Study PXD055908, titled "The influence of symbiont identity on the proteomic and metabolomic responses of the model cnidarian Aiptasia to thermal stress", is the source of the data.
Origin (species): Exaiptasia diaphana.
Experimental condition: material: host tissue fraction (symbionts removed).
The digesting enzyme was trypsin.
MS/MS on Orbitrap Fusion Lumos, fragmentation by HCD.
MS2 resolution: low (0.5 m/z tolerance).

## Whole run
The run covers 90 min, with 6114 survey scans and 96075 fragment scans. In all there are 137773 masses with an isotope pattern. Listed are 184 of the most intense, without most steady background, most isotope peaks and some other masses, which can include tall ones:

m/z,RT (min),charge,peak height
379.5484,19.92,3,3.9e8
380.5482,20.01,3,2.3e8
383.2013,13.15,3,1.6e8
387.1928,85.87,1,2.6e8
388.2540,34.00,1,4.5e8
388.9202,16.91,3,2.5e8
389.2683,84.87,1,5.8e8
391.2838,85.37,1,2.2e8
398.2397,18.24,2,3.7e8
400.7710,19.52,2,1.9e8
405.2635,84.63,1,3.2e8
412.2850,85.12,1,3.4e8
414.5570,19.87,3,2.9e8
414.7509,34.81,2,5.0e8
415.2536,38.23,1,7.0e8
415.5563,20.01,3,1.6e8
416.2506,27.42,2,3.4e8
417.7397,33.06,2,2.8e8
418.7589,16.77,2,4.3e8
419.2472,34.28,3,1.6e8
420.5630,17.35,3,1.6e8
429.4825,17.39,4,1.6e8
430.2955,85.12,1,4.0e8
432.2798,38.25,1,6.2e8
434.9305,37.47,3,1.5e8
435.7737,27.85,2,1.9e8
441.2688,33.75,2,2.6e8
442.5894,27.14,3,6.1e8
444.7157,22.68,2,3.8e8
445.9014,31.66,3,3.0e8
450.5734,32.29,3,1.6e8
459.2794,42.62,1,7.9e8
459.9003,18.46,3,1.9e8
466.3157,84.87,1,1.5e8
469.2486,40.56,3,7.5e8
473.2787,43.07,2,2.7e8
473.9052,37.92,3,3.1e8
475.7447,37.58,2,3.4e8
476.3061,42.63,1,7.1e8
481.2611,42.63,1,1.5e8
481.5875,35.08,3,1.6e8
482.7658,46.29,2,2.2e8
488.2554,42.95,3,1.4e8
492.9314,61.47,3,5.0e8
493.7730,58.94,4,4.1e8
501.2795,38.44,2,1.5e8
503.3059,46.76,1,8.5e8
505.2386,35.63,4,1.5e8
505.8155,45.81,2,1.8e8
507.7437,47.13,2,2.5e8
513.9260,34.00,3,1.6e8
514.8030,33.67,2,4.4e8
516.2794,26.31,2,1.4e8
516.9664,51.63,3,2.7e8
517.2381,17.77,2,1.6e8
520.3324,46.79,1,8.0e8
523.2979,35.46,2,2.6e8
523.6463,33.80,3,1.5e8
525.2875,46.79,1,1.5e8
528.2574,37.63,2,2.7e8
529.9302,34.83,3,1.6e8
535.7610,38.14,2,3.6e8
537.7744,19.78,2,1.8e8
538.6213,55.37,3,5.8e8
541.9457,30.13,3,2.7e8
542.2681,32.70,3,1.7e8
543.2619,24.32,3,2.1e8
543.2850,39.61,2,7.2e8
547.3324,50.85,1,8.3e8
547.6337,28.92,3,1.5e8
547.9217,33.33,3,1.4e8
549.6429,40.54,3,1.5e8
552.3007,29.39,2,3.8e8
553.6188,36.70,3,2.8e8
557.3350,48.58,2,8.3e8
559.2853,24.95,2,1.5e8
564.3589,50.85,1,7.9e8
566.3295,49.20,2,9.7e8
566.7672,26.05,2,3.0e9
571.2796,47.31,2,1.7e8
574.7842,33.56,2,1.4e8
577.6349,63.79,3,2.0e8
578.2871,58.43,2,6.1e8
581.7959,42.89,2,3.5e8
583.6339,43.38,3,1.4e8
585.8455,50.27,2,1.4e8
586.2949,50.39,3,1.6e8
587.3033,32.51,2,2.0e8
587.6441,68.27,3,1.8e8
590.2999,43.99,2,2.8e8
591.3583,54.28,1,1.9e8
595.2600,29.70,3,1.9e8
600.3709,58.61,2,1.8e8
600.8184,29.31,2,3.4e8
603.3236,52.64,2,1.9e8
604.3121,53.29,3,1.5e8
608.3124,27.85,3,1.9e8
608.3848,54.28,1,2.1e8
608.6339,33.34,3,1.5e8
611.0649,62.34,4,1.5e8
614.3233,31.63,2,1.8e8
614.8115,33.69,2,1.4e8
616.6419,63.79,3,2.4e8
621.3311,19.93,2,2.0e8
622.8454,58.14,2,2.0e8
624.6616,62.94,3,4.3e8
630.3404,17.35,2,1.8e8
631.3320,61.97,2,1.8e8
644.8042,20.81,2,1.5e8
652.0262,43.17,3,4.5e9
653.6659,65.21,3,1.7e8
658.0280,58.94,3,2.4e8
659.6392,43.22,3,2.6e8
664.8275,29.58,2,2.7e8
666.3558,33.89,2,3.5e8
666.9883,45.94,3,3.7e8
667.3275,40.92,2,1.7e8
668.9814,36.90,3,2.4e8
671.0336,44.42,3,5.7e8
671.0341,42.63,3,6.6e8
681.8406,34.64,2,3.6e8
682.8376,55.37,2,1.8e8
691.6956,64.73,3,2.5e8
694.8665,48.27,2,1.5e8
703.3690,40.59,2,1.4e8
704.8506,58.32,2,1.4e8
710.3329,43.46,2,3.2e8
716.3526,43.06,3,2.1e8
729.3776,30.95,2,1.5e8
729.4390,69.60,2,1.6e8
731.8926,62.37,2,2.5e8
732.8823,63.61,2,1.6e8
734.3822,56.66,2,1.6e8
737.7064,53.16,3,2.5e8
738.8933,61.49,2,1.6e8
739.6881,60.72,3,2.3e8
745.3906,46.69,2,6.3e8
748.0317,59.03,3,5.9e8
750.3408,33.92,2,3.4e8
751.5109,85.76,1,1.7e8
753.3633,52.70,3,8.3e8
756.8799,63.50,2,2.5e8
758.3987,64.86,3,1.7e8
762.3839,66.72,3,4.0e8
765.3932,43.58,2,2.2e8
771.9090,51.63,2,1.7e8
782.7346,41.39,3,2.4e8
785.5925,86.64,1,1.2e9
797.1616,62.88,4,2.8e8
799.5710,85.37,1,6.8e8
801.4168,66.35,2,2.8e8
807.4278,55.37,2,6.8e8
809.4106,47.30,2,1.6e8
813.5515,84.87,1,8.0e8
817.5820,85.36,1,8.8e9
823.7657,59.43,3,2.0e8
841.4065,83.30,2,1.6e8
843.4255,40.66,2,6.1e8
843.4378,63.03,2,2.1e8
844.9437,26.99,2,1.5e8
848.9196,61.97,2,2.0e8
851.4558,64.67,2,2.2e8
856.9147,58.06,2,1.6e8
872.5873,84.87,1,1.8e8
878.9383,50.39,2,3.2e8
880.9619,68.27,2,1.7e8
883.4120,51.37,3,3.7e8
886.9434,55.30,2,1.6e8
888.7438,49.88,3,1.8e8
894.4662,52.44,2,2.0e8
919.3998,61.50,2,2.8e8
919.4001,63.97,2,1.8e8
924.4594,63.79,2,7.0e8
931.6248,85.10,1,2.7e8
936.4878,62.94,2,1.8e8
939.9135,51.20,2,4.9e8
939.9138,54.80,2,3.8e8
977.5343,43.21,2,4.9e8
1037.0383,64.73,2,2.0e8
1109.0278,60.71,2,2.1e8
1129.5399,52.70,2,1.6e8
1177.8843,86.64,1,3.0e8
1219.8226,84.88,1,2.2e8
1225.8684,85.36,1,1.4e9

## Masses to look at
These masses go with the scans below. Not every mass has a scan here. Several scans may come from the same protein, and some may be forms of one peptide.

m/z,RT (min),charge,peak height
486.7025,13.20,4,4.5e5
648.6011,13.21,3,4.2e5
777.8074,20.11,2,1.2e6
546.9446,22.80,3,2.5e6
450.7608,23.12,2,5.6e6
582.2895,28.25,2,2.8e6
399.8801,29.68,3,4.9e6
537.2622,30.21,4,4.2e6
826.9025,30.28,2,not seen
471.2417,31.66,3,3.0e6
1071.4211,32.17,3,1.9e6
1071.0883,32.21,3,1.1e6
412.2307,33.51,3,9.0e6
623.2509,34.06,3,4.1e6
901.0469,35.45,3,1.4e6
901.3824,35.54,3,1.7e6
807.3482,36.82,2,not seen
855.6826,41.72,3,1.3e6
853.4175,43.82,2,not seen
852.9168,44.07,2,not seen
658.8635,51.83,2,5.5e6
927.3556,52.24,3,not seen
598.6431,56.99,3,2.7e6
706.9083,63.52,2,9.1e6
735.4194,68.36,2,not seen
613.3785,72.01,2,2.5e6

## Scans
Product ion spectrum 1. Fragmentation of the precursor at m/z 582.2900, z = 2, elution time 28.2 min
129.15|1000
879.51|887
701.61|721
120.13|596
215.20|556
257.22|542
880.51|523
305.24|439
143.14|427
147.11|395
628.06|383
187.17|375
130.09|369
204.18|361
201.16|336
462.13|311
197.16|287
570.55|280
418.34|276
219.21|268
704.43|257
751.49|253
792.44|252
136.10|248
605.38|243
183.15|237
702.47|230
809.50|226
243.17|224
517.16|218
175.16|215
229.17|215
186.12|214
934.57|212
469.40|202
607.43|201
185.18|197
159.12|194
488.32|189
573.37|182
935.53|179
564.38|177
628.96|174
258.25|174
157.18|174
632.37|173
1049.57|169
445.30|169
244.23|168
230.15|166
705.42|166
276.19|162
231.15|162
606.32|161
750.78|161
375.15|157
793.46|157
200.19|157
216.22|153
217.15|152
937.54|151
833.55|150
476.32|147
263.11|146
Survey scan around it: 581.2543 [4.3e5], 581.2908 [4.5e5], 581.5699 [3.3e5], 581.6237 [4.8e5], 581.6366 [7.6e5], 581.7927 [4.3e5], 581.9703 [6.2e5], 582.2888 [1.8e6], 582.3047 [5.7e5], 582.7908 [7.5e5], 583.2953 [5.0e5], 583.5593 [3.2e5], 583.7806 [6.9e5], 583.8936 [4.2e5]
Assignments: 147.11 y1 +K; 204.18 y2 +G; 305.24 y3 +T; 418.34 y4 +I; 632.37 y6 +DV; 792.44 y7 +C(cam); 879.51 y8 +S; 1049.57 y10 +GI; 129.15 y1-H2O; 186.12 y2-H2O; 187.17 y2-NH3; 257.22 a4; 573.37 parent-H2O 2+; 793.46 y7 M+1; 880.51 y8 M+1
Candidate peptides:
1. GGGISC(cam)DVITGK - high, 99%

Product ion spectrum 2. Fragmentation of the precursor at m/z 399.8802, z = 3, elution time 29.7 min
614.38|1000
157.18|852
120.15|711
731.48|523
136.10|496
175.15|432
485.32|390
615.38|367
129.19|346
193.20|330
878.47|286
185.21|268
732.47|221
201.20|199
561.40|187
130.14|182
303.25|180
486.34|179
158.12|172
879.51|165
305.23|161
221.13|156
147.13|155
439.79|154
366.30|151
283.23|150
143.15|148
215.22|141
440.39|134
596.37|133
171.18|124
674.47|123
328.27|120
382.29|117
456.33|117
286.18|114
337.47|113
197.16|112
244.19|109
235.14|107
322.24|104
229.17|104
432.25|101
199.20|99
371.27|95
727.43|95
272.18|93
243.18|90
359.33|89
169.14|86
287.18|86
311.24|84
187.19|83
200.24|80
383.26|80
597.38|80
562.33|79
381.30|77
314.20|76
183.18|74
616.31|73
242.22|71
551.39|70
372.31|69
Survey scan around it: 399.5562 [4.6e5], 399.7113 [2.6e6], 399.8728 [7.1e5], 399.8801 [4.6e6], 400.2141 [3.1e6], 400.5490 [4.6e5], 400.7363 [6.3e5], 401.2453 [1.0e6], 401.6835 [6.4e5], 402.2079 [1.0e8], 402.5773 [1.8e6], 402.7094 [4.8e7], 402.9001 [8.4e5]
Assignments: 175.15 y1 +R; 303.25 y2 +K; 432.25 y3 +E; 561.40 y4 +E; 674.47 y5 +L; 731.48 y6 +G; 366.30 y6 2+; 878.47 y7 +F; 157.18 b2 +VG; 129.19 a2; 120.15 imm(F); 136.10 imm(Y); 562.33 y4 M+1; 732.47 y6 M+1; 879.51 y7 M+1
Candidate peptides:
1. VGYFGLEEKR - high, 99%

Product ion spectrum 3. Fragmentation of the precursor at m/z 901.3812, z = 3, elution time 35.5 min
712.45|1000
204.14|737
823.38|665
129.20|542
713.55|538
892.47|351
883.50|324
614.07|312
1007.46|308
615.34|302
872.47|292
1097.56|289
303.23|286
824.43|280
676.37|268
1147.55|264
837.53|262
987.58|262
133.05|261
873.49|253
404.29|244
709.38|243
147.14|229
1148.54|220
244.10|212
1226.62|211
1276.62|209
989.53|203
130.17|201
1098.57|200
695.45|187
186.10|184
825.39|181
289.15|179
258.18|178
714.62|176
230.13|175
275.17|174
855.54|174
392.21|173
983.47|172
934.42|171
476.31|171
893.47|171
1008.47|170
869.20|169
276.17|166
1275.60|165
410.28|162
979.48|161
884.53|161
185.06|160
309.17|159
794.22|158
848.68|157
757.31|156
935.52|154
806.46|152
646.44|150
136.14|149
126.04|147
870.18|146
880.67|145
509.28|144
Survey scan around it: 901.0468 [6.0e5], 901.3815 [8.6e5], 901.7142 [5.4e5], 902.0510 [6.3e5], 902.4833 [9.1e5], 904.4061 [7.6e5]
Assignments: 147.14 y1 +K; 204.14 y2 +G; 303.23 y3 +V; 404.29 y4 +T; 615.34 y6 +PN; 712.45 y7 +P; 872.47 y8 +C(cam); 987.58 y9 +D; 1147.55 y10 +C(cam); 1275.60 y12 +GA; 289.15 b2 +KC(cam); 676.37 b5 +QC(cam)V; 823.38 b6 +F; 983.47 b7 +C(cam); 1097.56 b8 +N; 1226.62 b9 +E; 614.07 b9 2+; 129.20 y1-H2O; 695.45 y7-NH3; 713.55 y7 M+1; 824.43 b6 M+1; 1098.57 b8 M+1; 1148.54 y10 M+1
Candidate peptides:
1. KC(cam)QC(cam)VFC(cam)NEVTGAC(cam)DC(cam)PPNTVGK via the M+1 peak - high, 99%

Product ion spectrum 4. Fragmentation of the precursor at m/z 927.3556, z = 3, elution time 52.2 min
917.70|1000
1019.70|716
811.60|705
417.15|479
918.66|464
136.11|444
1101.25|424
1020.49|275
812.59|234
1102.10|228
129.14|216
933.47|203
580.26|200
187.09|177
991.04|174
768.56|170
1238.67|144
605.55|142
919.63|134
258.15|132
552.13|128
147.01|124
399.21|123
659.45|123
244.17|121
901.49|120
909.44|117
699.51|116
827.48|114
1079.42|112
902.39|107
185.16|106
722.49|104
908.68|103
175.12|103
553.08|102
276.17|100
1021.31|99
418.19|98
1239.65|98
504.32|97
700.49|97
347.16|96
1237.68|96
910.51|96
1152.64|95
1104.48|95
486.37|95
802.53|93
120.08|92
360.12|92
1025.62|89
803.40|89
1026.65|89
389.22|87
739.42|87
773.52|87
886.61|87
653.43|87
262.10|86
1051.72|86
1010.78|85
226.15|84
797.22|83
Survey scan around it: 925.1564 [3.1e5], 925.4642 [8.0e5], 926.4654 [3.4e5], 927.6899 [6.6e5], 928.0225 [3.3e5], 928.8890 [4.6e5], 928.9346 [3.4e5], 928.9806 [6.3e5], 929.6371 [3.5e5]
Assignments: 175.12 y1 +R; 659.45 y7; 773.52 y8 +N; 933.47 y9 +C(cam); 653.43 y12 2+ +PC(cam)D; 811.60 y14 2+ +C(cam)R; 917.70 y16 2+ +PD; 991.04 y17 2+ +F; 1019.70 y18 2+ +G; 1101.25 y19 2+ +Y; 360.12 b3 +C(pyrocam)SE; 417.15 b4 +G; 580.26 b5 +Y; 399.21 b4-H2O; 120.08 imm(F); 136.11 imm(Y); 418.19 b4 M+1
Candidate peptides:
1. C(pyrocam)SEGYYGFPDC(cam)RPC(cam)DC(cam)NPAGTTGR - medium, 70%

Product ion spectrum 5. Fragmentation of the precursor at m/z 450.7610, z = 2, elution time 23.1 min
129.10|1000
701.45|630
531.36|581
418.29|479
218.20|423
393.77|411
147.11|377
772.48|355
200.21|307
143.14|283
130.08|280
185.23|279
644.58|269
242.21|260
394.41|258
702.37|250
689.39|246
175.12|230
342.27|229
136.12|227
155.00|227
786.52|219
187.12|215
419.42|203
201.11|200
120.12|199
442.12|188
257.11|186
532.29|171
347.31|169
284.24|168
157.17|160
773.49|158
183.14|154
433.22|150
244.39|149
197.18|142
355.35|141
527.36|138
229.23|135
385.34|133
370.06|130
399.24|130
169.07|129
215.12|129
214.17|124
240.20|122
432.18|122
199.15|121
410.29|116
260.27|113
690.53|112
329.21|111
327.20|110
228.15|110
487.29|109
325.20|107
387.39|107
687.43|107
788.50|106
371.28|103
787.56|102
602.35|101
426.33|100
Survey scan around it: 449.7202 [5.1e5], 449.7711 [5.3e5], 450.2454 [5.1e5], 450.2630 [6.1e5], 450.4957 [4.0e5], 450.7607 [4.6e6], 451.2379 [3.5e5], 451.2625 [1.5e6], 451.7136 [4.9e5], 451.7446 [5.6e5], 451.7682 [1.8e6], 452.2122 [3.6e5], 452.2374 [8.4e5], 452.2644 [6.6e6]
Assignments: 147.11 y1 +K; 218.20 y2 +A; 347.31 y3 +E; 418.29 y4 +A; 531.36 y5 +I; 644.58 y6 +L; 701.45 y7 +G; 772.48 y8 +A; 129.10 b2 +GA; 257.11 b4 +AG; 329.21 y3-H2O; 200.21 b3 or y2-H2O; 532.29 y5 M+1; 702.37 y7 M+1; 773.49 y8 M+1
Candidate peptides:
1. GAAGLIAEAK - high, 99%

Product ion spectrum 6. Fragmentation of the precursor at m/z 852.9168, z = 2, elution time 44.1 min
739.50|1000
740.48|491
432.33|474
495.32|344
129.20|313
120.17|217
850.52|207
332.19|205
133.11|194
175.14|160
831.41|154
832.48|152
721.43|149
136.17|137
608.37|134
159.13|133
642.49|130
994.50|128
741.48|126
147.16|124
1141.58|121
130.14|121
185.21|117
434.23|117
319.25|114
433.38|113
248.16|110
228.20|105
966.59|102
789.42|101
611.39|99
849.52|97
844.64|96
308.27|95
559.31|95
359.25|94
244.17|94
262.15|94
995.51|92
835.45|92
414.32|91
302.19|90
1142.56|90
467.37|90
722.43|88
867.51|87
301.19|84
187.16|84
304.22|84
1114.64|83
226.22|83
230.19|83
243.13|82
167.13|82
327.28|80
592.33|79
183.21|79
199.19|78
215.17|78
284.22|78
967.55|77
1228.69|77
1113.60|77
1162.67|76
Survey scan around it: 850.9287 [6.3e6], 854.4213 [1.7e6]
Assignments: 147.16 y1 +K; 248.16 y2 +T; 432.33 y4 +PS; 642.49 y6 +PL; 739.50 y7 +P; 867.51 y8 +Q; 434.23 y8 2+; 966.59 y9 +V; 1113.60 y10 +F; 1228.69 y11 +D; 159.13 b2 +SA; 319.25 b3 +C(cam); 592.33 b6 +SAD; 129.20 y1-H2O; 230.19 y2-H2O; 414.32 y4-H2O; 849.52 y8-H2O; 850.52 y8-NH3; 301.19 b3-H2O; 721.43 b7-H2O or y7-H2O; 120.17 imm(F); 433.38 y4 M+1; 740.48 y7 M+1; 967.55 y9 M+1
Candidate peptides:
1. SAC(cam)SADFVQPPLPSTK - high, 99%

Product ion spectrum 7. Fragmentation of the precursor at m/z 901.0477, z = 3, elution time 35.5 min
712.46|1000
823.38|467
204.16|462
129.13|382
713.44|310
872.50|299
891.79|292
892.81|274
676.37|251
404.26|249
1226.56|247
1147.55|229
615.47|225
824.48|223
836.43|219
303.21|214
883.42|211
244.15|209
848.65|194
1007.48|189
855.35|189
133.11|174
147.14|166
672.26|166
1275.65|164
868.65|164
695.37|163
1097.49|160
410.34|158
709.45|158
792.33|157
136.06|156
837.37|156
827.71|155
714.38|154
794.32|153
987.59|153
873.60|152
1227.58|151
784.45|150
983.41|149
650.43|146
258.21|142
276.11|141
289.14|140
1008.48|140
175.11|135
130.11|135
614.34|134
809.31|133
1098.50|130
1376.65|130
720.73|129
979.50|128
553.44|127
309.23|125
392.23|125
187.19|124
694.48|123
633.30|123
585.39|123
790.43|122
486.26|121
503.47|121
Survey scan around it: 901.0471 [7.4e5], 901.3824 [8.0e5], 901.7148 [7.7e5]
Assignments: 147.14 y1 +K; 204.16 y2 +G; 303.21 y3 +V; 404.26 y4 +T; 615.47 y6 +PN; 712.46 y7 +P; 872.50 y8 +C(cam); 987.59 y9 +D; 1147.55 y10 +C(cam); 1275.65 y12 +GA; 1376.65 y13 +T; 676.37 b5; 823.38 b6 +F; 983.41 b7 +C(cam); 1097.49 b8 +N; 1226.56 b9 +E; 129.13 y1-H2O; 187.19 y2-NH3; 694.48 y7-H2O; 289.14 b2 or b4 2+; 713.44 y7 M+1; 824.48 b6 M+1; 873.60 y8 M+1; 1098.50 b8 M+1; 1227.58 b9 M+1
Candidate peptides:
1. KC(cam)QC(cam)VFC(cam)NEVTGAC(cam)DC(cam)PPNTVGK - high, 99%

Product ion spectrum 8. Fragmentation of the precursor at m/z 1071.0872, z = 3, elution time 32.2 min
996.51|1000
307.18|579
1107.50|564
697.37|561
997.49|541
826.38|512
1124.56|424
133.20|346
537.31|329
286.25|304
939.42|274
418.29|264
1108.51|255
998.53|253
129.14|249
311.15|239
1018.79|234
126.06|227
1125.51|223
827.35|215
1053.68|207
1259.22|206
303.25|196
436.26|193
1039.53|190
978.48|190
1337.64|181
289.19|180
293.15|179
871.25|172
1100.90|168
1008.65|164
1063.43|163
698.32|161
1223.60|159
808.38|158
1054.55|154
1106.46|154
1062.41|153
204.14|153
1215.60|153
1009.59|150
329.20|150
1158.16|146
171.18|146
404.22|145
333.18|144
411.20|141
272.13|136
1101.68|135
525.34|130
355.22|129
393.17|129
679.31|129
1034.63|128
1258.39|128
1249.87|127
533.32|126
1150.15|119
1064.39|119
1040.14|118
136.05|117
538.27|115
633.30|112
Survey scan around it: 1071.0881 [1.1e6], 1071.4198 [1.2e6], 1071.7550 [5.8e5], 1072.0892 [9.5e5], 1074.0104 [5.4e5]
Assignments: 307.18 y2 +C(cam)K; 436.26 y3 +E; 537.31 y4 +T; 697.37 y5 +C(cam); 826.38 y6 +E; 939.42 y7 +L; 996.51 y8 +G; 1124.56 y9 +Q; 1223.60 y10 +V; 1337.64 y11 +N; 1008.65 y16 2+; 1100.90 y18 2+ +GQ; 1158.16 y19 2+ +N; 171.18 b2 +LG; 286.25 b3 +D; 533.32 b5 +C(cam)S; 129.14 y1-H2O; 289.19 y2-H2O; 808.38 y6-H2O; 978.48 y8-H2O; 1107.50 y9-NH3; 418.29 y3-H2O or a4; 871.25 y14 2+ or b15-H2O 2+; 1258.39 b22 2+ or y21 2+; 136.05 imm(Y); 538.27 y4 M+1; 698.32 y5 M+1; 827.35 y6 M+1; 997.49 y8 M+1; 1125.51 y9 M+1
Candidate peptides:
1. LGDC(cam)SYSNNGQC(cam)DC(cam)KDNVQGLEC(cam)TEC(cam)K - high, 99%

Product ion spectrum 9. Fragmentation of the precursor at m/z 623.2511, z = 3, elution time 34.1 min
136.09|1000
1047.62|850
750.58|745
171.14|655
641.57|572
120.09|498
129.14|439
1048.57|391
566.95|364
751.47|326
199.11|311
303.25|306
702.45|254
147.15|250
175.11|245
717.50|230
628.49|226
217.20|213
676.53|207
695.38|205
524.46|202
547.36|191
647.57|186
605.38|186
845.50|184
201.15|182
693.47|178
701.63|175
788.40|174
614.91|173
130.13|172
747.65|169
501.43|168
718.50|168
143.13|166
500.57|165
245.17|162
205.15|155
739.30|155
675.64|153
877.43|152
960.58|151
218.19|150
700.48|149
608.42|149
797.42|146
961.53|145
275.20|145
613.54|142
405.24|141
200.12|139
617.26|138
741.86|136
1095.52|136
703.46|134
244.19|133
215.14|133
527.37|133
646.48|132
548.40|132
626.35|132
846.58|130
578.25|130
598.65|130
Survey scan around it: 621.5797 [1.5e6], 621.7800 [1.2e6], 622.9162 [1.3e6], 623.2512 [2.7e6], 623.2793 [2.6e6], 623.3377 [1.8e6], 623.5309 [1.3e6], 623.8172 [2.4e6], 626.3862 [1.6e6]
Assignments: 175.11 y1 +R; 303.25 y2 +K; 578.25 y4 +C(cam)D; 1095.52 y8; 628.49 y9 2+ +C(cam); 701.63 y10 2+ +F; 750.58 y11 2+ +P; 205.15 b2 +FG; 693.47 y5 or y10-NH3 2+; 617.26 parent-H2O 3+; 120.09 imm(F); 136.09 imm(Y)
Candidate peptides:
1. FGYPFC(cam)NQC(cam)DC(cam)DKR via the M+1 peak - high, 99%

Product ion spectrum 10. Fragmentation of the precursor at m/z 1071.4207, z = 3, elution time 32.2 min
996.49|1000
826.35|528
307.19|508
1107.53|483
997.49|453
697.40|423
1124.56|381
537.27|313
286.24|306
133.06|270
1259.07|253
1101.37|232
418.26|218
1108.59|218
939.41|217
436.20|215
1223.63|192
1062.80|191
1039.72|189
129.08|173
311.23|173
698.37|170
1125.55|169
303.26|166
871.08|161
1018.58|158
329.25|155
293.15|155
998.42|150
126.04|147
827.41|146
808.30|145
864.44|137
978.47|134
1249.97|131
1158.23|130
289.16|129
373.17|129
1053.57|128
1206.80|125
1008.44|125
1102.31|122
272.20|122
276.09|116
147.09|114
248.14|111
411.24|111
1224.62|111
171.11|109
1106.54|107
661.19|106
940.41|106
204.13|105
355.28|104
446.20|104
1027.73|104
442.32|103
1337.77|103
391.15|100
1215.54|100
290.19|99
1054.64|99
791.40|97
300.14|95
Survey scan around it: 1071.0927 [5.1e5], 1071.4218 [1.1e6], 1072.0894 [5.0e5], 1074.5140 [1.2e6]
Assignments: 147.09 y1 +K; 307.19 y2 +C(cam); 436.20 y3 +E; 537.27 y4 +T; 697.40 y5 +C(cam); 826.35 y6 +E; 939.41 y7 +L; 996.49 y8 +G; 1124.56 y9 +Q; 1223.63 y10 +V; 1337.77 y11 +N; 871.08 y14 2+ +C(cam)KD; 1008.44 y16 2+ +C(cam)D; 1158.23 y19 2+ +NGQ; 171.11 b2 +LG; 286.24 b3 +D; 446.20 b4 +C(cam); 289.16 y2-H2O; 808.30 y6-H2O; 978.47 y8-H2O; 1106.54 y9-H2O; 1107.53 y9-NH3; 418.26 y3-H2O or a4; 698.37 y5 M+1; 827.41 y6 M+1; 940.41 y7 M+1; 997.49 y8 M+1; 1125.55 y9 M+1; 1224.62 y10 M+1
Candidate peptides:
1. LGDC(cam)SYSNNGQC(cam)DC(cam)KDNVQGLEC(cam)TEC(cam)K via the M+1 peak - low, 60%
2. LGDC(cam)SYSNN(deam)GQC(cam)DC(cam)KDNVQGLEC(cam)TEC(cam)K - very low, 25%
A deamidated peptide is hard to tell from a heavier isotope of the unmodified one.

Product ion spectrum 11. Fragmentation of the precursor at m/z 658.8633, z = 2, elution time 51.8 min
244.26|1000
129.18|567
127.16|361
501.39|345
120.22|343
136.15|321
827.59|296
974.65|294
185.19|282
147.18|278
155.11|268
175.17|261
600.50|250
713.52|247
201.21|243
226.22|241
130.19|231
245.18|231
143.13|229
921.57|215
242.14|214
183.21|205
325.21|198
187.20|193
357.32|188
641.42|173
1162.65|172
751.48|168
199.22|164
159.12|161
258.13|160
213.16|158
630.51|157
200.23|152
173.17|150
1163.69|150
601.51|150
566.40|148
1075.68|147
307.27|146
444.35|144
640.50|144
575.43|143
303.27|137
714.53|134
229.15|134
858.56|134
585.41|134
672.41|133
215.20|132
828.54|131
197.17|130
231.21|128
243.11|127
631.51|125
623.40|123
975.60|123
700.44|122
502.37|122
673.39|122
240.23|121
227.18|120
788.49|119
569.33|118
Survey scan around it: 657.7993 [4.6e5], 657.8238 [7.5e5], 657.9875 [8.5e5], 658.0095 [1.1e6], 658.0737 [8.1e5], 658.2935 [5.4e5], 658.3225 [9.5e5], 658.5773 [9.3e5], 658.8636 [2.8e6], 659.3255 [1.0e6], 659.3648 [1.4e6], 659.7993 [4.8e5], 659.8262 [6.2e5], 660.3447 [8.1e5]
Assignments: 147.18 y1 +K; 244.26 y2 +P; 357.32 y3 +I; 444.35 y4 +S; 501.39 y5 +G; 600.50 y6 +V; 713.52 y7 +L; 827.59 y8 +N; 974.65 y9 +F; 1075.68 y10 +T; 1162.65 y11 +S; 630.51 y12 2+ +P; 155.11 b2 +GP; 242.14 b3 +S; 129.18 y1-H2O; 226.22 y2-H2O; 325.21 b4-H2O; 700.44 b7-NH3; 127.16 a2; 788.49 a8; 120.22 imm(F); 502.37 y5 M+1; 714.53 y7 M+1; 828.54 y8 M+1; 975.60 y9 M+1; 1163.69 y11 M+1
Candidate peptides:
1. GPSTFNLVGSIPK - high, 99%

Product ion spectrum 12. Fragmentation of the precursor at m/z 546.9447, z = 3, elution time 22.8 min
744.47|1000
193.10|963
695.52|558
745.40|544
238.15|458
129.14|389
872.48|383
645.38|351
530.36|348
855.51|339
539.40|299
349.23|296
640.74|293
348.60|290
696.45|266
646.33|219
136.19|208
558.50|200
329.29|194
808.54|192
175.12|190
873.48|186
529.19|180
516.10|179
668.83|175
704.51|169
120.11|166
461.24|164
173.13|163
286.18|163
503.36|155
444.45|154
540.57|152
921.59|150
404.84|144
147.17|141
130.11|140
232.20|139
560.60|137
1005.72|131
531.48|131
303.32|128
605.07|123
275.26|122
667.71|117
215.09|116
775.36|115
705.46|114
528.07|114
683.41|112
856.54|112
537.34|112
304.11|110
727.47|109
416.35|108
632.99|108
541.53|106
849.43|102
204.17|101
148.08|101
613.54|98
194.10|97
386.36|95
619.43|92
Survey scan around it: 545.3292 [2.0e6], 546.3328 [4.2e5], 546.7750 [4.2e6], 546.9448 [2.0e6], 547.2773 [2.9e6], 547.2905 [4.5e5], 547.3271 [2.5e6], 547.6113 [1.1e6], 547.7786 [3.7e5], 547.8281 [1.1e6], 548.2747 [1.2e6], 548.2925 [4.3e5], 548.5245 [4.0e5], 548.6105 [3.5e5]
Assignments: 175.12 y1 +R; 329.29 y3 +PG; 539.40 y5 +PI; 1005.72 y10; 503.36 y10 2+; 560.60 y11 2+ +N; 640.74 y12 2+ +C(cam); 204.17 a2; 232.20 y2 or b2; 704.51 b13 2+ or y13 2+
Candidate peptides:
1. AC(cam)QC(cam)NPAGIKPIPGR - high, 99%

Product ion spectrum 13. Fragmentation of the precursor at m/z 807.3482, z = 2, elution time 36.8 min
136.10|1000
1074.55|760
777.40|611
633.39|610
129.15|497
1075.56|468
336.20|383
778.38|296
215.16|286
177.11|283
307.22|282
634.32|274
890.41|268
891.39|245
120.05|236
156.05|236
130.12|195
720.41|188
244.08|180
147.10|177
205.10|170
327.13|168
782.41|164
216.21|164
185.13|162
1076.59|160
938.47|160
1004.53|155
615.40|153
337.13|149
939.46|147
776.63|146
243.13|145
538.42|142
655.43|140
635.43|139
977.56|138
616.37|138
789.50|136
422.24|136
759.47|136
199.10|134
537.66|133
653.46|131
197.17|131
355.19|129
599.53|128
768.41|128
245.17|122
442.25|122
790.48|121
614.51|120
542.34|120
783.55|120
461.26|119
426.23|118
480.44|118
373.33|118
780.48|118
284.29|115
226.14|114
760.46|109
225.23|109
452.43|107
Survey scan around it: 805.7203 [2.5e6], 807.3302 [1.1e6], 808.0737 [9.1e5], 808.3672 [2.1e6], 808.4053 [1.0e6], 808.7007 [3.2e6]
Assignments: 147.10 y1 +K; 307.22 y2 +C(cam); 422.24 y3 +D; 633.39 y5 +PN; 720.41 y6 +S; 777.40 y7 +G; 890.41 y8 +I; 977.56 y9 +S; 1074.55 y10 +P; 205.10 b2 +GF; 129.15 y1-H2O; 177.11 a2; 120.05 imm(F); 136.10 imm(Y); 634.32 y5 M+1; 778.38 y7 M+1; 1075.56 y10 M+1
Candidate peptides:
1. GFYGDPSIGSPNDC(cam)K - high, 99%

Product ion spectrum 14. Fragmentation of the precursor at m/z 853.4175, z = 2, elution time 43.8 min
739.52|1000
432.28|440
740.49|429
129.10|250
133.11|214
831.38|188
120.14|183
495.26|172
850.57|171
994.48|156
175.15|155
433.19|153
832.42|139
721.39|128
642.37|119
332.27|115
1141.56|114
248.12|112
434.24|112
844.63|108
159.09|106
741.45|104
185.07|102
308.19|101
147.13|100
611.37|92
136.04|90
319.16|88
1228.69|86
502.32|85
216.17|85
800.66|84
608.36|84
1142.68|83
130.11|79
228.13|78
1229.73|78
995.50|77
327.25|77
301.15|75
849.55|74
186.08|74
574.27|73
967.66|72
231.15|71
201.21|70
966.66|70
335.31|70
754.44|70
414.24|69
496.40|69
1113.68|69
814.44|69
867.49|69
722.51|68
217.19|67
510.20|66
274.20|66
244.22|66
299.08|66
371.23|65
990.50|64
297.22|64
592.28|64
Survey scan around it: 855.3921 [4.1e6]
Assignments: 147.13 y1 +K; 248.12 y2 +T; 335.31 y3 +S; 432.28 y4 +P; 642.37 y6 +PL; 739.52 y7 +P; 867.49 y8 +Q; 966.66 y9 +V; 1113.68 y10 +F; 1228.69 y11 +D; 159.09 b2 +SA; 319.16 b3 +C(cam); 592.28 b6 +SAD; 129.10 y1-H2O; 231.15 y2-NH3; 414.24 y4-H2O; 849.55 y8-H2O; 850.57 y8-NH3; 301.15 b3-H2O; 574.27 b6-H2O; 721.39 y7-H2O or b7-H2O; 120.14 imm(F); 433.19 y4 M+1; 740.49 y7 M+1; 1229.73 y11 M+1
Candidate peptides:
1. SAC(cam)SADFVQPPLPSTK via the M+1 peak - high, 99%

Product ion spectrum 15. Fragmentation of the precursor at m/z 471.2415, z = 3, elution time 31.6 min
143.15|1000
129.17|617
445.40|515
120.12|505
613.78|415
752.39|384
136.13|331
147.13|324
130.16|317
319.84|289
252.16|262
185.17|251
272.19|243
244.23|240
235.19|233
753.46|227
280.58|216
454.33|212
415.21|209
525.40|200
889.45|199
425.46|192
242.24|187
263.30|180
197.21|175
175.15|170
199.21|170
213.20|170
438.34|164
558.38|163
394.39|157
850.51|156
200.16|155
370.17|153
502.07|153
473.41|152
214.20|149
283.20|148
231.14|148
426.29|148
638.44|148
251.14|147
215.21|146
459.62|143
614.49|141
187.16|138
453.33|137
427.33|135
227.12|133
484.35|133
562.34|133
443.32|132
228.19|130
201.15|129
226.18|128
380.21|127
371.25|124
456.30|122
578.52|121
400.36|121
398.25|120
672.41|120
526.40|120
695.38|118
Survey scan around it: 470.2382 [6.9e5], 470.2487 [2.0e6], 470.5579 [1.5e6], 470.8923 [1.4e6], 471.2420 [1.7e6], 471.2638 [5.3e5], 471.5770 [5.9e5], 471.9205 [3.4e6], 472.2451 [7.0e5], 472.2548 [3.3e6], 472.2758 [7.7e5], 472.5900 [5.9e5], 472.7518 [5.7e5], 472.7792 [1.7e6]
Assignments: 147.13 y1 +K; 525.40 y4 +HQI; 263.30 y4 2+; 638.44 y5 +L; 319.84 y5 2+; 850.51 y7 +PD; 252.16 b2 +NH; 415.21 b3 +Y; 562.34 b4 +F; 129.17 y1-H2O; 242.24 y2-H2O; 120.12 imm(F); 136.13 imm(Y)
Candidate peptides:
1. NHYFPDLHQIK - fairly high, 95%

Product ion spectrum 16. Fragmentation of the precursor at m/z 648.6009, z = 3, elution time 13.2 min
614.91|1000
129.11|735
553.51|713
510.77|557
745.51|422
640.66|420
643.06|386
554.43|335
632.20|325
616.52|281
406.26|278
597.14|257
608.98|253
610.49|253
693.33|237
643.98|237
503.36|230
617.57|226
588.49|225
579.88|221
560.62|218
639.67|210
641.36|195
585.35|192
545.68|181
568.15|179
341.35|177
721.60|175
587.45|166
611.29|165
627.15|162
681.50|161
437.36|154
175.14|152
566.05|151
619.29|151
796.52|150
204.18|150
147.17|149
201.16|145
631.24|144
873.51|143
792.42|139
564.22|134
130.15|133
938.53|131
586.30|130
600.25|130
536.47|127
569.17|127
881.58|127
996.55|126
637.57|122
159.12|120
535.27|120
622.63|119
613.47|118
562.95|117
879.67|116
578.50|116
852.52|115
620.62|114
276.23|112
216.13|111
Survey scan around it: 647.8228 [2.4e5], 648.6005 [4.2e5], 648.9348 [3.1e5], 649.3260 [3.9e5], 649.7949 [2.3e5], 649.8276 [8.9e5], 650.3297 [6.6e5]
Assignments: 175.14 y1 +R; 406.26 y4 +SSG; 553.51 y5 +F; 681.50 y6 +K; 796.52 y7 +D; 721.60 y12 2+; 879.67 y14 2+ +C(cam)R; 503.36 b4; 600.25 b5 +P; 632.20 b10 2+; 159.12 a2; 643.06 parent-H2O 3+; 554.43 y5 M+1
Candidate peptides:
1. DAC(cam)RPC(cam)NC(cam)NDKFSSGR - high, 99%

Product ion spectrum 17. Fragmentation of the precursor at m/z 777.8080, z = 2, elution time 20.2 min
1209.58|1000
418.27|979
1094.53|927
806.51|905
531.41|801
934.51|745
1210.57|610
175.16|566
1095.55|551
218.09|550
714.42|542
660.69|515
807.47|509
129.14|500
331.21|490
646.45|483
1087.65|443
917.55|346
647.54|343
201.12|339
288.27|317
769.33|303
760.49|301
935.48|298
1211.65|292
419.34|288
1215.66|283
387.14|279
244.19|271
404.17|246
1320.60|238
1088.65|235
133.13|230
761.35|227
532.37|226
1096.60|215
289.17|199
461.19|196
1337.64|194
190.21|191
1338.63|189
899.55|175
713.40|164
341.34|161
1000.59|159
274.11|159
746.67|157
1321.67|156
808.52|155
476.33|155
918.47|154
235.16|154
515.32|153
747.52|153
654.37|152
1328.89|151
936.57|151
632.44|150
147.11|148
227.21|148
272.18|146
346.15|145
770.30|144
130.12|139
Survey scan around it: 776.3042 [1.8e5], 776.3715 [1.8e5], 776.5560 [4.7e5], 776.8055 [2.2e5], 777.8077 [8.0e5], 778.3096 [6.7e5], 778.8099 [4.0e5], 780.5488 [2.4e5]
Assignments: 175.16 y1 +R; 274.11 y2 +V; 331.21 y3 +G; 418.27 y4 +S; 531.41 y5 +I; 646.45 y6 +D; 806.51 y7 +C(cam); 934.51 y8 +Q; 1094.53 y9 +C(cam); 1209.58 y10 +D; 1337.64 y11 +Q; 218.09 b2 +GC(cam); 346.15 b3 +Q; 461.19 b4 +D; 1320.60 y11-NH3; 190.21 a2; 419.34 y4 M+1; 532.37 y5 M+1; 807.47 y7 M+1; 935.48 y8 M+1; 1095.55 y9 M+1; 1210.57 y10 M+1; 1321.67 y11-NH3 M+1; 1338.63 y11 M+1
Candidate peptides:
1. GC(cam)QDC(cam)QC(cam)DISGVR - high, 99%

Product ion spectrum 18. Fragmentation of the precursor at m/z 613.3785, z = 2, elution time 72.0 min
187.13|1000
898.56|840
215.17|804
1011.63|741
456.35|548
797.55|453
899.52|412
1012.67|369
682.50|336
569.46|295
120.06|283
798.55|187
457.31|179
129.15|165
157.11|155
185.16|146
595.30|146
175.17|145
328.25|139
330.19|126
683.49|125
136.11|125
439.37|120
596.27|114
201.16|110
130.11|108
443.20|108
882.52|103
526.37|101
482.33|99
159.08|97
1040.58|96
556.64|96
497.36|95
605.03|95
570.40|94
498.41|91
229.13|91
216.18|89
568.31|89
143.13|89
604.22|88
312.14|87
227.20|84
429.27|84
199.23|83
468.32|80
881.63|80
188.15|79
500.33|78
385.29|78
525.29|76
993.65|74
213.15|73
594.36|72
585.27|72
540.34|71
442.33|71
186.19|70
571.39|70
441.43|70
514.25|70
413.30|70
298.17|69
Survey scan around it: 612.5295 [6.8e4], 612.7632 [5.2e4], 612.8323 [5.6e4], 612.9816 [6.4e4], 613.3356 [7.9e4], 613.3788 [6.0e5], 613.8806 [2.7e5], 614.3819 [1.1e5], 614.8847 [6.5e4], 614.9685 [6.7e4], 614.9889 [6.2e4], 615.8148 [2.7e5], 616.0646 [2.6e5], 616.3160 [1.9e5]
Assignments: 175.17 y1 +R; 456.35 y4 +PLA; 569.46 y5 +L; 682.50 y6 +L; 797.55 y7 +D; 898.56 y8 +T; 1011.63 y9 +L; 215.17 b2 +TL; 328.25 b3 +L; 429.27 b4 +T; 157.11 y1-H2O; 229.13 y2-NH3; 439.37 y4-NH3; 881.63 y8-NH3; 993.65 y9-H2O; 526.37 b5-H2O; 187.13 a2; 457.31 y4 M+1; 570.40 y5 M+1; 683.49 y6 M+1; 798.55 y7 M+1; 899.52 y8 M+1; 1012.67 y9 M+1
Candidate peptides:
1. TLLTDLLPLAR - high, 99%

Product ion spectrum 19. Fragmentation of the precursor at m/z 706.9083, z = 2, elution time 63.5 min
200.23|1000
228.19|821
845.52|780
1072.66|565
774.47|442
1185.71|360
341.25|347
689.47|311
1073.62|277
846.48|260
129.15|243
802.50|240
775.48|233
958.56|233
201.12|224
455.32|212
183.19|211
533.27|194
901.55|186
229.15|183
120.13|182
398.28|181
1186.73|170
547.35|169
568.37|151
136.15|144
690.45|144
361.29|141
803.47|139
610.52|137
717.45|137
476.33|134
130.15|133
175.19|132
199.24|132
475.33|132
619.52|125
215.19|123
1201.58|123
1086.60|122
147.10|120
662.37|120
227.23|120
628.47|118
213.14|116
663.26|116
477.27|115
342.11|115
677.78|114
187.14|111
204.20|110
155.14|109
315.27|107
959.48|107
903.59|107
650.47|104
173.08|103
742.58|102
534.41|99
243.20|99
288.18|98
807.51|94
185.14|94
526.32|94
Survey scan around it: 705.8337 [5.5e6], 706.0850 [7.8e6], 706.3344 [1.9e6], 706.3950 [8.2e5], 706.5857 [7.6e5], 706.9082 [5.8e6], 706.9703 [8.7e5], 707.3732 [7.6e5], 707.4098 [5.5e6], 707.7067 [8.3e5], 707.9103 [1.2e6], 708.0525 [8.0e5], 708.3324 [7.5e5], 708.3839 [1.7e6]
Assignments: 147.10 y1 +K; 361.29 y3 +TL; 476.33 y4 +D; 547.35 y5 +A; 717.45 y7 +GI; 774.47 y8 +G; 845.52 y9 +A; 958.56 y10 +I; 1072.66 y11 +N; 1185.71 y12 +I; 228.19 b2 +NI; 341.25 b3 +I; 455.32 b4 +N; 568.37 b5 +I; 129.15 y1-H2O; 243.20 y2-NH3; 200.23 a2; 775.48 y8 M+1; 846.48 y9 M+1; 959.48 y10 M+1; 1073.62 y11 M+1; 1186.73 y12 M+1
Candidate peptides:
1. NIINIAGGIADTLK - high, 99%

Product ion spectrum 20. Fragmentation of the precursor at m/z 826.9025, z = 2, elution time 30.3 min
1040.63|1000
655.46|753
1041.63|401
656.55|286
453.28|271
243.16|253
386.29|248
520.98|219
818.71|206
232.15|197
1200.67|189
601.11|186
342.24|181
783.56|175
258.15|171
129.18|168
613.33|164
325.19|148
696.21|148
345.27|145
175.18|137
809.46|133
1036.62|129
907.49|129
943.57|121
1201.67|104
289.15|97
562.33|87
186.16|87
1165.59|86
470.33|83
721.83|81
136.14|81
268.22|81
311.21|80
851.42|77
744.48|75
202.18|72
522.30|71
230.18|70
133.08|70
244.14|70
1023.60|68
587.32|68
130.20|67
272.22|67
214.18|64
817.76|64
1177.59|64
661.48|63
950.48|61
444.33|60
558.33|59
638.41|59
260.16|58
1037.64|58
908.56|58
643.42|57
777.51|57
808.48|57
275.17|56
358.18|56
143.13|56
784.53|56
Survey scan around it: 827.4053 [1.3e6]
Assignments: 175.18 y1 +R; 232.15 y2 +G; 345.27 y3 +I; 444.33 y4 +V; 558.33 y5 +N; 655.46 y6 +P; 783.56 y7 +K; 943.57 y8 +C(cam); 1040.63 y9 +P; 520.98 y9 2+; 1200.67 y10 +C(cam); 601.11 y10 2+; 721.83 y13 2+ +GGQ; 268.22 b3 +(pyro)-QVG; 325.19 b4 +G; 453.28 b5 +Q; 613.33 b6 +C(cam); 214.18 y2-H2O; 638.41 y6-NH3; 1023.60 y9-NH3; 656.55 y6 M+1; 784.53 y7 M+1; 1041.63 y9 M+1; 1201.67 y10 M+1
Candidate peptides:
1. (pyro)-QVGGQC(cam)PC(cam)KPNVIGR - high, 99%

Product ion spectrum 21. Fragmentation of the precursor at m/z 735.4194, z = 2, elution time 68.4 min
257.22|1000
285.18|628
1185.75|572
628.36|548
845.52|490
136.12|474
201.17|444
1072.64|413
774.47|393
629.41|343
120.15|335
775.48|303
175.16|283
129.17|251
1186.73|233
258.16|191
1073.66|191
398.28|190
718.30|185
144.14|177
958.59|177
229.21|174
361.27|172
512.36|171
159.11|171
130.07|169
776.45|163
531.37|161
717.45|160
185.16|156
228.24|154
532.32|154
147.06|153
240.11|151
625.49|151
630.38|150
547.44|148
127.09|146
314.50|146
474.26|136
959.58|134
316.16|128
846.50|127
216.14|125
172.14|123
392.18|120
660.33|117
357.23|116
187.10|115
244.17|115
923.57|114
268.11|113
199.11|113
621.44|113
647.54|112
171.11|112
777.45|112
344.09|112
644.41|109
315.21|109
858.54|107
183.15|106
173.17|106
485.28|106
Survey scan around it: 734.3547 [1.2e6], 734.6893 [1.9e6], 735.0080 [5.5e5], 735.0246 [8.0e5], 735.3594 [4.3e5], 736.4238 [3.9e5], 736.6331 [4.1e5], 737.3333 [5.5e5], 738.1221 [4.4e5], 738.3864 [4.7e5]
Against scan 19, this peptide measures about 57.02 Da heavier. Shared peaks include that scan's y3, y5, y7, y8, y9, y10, y11 and y12. Shifted by that mass: scan 19's b2 to 285.18, b3 to 398.28, b4 to 512.36, b5 to 625.49.
Assignments: 147.06 y1 +K; 361.27 y3 +TL; 547.44 y5 +AD; 660.33 y6 +I; 717.45 y7 +G; 774.47 y8 +G; 845.52 y9 +A; 958.59 y10 +I; 1072.64 y11 +N; 1185.75 y12 +I; 172.14 b1 +(cam)-N; 285.18 b2 +I; 398.28 b3 +I; 512.36 b4 +N; 625.49 b5 +I; 923.57 b9; 129.17 y1-H2O; 268.11 b2-NH3; 144.14 a1; 257.22 a2; 846.50 y9 M+1; 959.58 y10 M+1; 1073.66 y11 M+1; 1186.73 y12 M+1
Candidate peptides:
1. (cam)-NIINIAGGIADTLK - fairly high, 85%

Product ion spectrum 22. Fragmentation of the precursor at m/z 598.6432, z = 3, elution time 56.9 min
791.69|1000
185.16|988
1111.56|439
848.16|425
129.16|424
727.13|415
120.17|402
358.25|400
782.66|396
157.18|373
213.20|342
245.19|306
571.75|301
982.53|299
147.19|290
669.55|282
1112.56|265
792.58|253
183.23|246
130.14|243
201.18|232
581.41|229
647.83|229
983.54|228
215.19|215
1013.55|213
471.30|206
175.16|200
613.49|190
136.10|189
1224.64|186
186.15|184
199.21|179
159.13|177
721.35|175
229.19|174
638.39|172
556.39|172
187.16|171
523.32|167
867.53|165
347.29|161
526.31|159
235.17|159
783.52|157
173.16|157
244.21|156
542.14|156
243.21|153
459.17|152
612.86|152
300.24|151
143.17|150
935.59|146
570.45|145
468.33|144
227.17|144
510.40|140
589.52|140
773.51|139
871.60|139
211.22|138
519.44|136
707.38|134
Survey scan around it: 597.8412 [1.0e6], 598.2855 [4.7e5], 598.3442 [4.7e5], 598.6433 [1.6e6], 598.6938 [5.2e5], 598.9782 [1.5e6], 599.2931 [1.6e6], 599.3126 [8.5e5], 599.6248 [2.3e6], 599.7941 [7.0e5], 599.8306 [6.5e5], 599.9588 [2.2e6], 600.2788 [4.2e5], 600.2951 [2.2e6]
Assignments: 147.19 y1 +K; 510.40 y4 +FSE; 638.39 y5 +Q; 867.53 y7 +TK; 982.53 y8 +D; 1111.56 y9 +E; 556.39 y9 2+; 1224.64 y10 +L; 612.86 y10 2+; 669.55 y11 2+ +L; 727.13 y12 2+ +D; 791.69 y13 2+ +E; 848.16 y14 2+ +L; 213.20 b2 +VL; 129.16 y1-H2O; 782.66 y13-H2O 2+; 707.38 b12-H2O 2+; 185.16 a2; 120.17 imm(F); 983.54 y8 M+1; 1112.56 y9 M+1
Candidate peptides:
1. VLEDLLEDTKQFSEK - high, 99%

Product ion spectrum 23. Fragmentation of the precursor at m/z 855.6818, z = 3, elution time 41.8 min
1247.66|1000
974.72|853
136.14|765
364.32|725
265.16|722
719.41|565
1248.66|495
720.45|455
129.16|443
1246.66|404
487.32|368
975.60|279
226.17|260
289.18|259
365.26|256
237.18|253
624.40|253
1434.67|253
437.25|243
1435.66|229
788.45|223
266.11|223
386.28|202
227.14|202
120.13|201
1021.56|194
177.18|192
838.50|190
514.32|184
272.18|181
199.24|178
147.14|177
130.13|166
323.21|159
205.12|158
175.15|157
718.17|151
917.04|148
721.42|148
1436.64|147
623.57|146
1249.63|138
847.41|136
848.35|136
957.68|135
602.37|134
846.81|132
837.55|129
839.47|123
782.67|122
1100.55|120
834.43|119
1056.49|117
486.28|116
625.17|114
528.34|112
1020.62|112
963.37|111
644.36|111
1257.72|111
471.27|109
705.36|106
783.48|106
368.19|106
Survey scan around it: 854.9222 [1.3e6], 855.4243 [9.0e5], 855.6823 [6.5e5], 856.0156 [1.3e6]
Assignments: 175.15 y1 +R; 272.18 y2 +P; 487.32 y5 +GTG; 602.37 y6 +D; 788.45 y7 +W; 1434.67 y12; 718.17 y12 2+; 974.72 y16 2+; 205.12 b2 +GF; 368.19 b3 +Y; 917.04 y15-H2O 2+; 437.25 b4-H2O; 177.18 a2; 120.13 imm(F); 136.14 imm(Y); 1435.66 y12 M+1
Candidate peptides:
1. GFYSYPQC(cam)KPC(cam)NC(cam)DWDGTGPR - fairly high, 90%

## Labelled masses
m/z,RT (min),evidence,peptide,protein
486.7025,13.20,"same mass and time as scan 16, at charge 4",DAC(cam)RPC(cam)NC(cam)NDKFSSGR,Laminin subunit alpha-1 (A0A913YU16)
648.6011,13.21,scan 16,DAC(cam)RPC(cam)NC(cam)NDKFSSGR,Laminin subunit alpha-1 (A0A913YU16)
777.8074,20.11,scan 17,GC(cam)QDC(cam)QC(cam)DISGVR,Laminin subunit alpha-1 (A0A913YU16)
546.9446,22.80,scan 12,AC(cam)QC(cam)NPAGIKPIPGR,Laminin subunit alpha-1 (A0A913YU16)
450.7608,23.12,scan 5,GAAGLIAEAK,Laminin subunit alpha-1 (A0A913YU16)
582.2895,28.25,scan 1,GGGISC(cam)DVITGK,Laminin subunit alpha-1 (A0A913YU16)
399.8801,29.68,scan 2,VGYFGLEEKR,Laminin subunit alpha-1 (A0A913YU16)
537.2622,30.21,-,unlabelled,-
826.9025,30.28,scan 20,(pyro)-QVGGQC(cam)PC(cam)KPNVIGR,Laminin subunit alpha-1 (A0A913YU16)
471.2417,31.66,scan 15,NHYFPDLHQIK,Laminin subunit alpha-1 (A0A913YU16)
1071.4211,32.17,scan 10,LGDC(cam)SYSNNGQC(cam)DC(cam)KDNVQGLEC(cam)TEC(cam)K via the M+1 peak (uncertain),Laminin subunit alpha-1 (A0A913YU16)
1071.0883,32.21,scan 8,LGDC(cam)SYSNNGQC(cam)DC(cam)KDNVQGLEC(cam)TEC(cam)K,Laminin subunit alpha-1 (A0A913YU16)
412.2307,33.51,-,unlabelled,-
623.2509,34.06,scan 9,FGYPFC(cam)NQC(cam)DC(cam)DKR via the M+1 peak,Laminin subunit alpha-1 (A0A913YU16)
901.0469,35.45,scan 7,KC(cam)QC(cam)VFC(cam)NEVTGAC(cam)DC(cam)PPNTVGK,Laminin subunit alpha-1 (A0A913YU16)
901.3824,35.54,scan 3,KC(cam)QC(cam)VFC(cam)NEVTGAC(cam)DC(cam)PPNTVGK via the M+1 peak,Laminin subunit alpha-1 (A0A913YU16)
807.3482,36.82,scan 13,GFYGDPSIGSPNDC(cam)K,Laminin subunit alpha-1 (A0A913YU16)
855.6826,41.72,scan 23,GFYSYPQC(cam)KPC(cam)NC(cam)DWDGTGPR,Laminin subunit alpha-1 (A0A913YU16)
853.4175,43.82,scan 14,SAC(cam)SADFVQPPLPSTK via the M+1 peak,Laminin subunit alpha-1 (A0A913YU16)
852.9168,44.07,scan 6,SAC(cam)SADFVQPPLPSTK,Laminin subunit alpha-1 (A0A913YU16)
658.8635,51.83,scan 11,GPSTFNLVGSIPK,Laminin subunit alpha-1 (A0A913YU16)
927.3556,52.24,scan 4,C(pyrocam)SEGYYGFPDC(cam)RPC(cam)DC(cam)NPAGTTGR (uncertain),"Laminin subunit alpha-1 (A0A913YU16), if the peptide is right"
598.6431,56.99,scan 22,VLEDLLEDTKQFSEK,Laminin subunit alpha-1 (A0A913YU16)
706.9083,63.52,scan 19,NIINIAGGIADTLK,Laminin subunit alpha-1 (A0A913YU16)
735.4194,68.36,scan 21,(cam)-NIINIAGGIADTLK,Laminin subunit alpha-1 (A0A913YU16)
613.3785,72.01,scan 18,TLLTDLLPLAR,Laminin subunit alpha-1 (A0A913YU16)

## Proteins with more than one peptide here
- Scans 1, 2, 3, 5, 6, 7, 8, 9, 10, 11, 12, 13, 14, 15, 16, 17, 18, 19, 20, 21, 22 and 23: 18 peptides of Laminin subunit alpha-1 (A0A913YU16). These scans cover residues 233-243, 384-399, 563-583, 709-723, 725-751, 805-814, 857-867, 1279-1291, 1450-1464, 1481-1503, 1520-1544, 1564-1577, 1883-1897, 2177-2186, 2360-2375, 2432-2445 and 2638-2652 of its 3967 residues. Scan 4 may belong here too.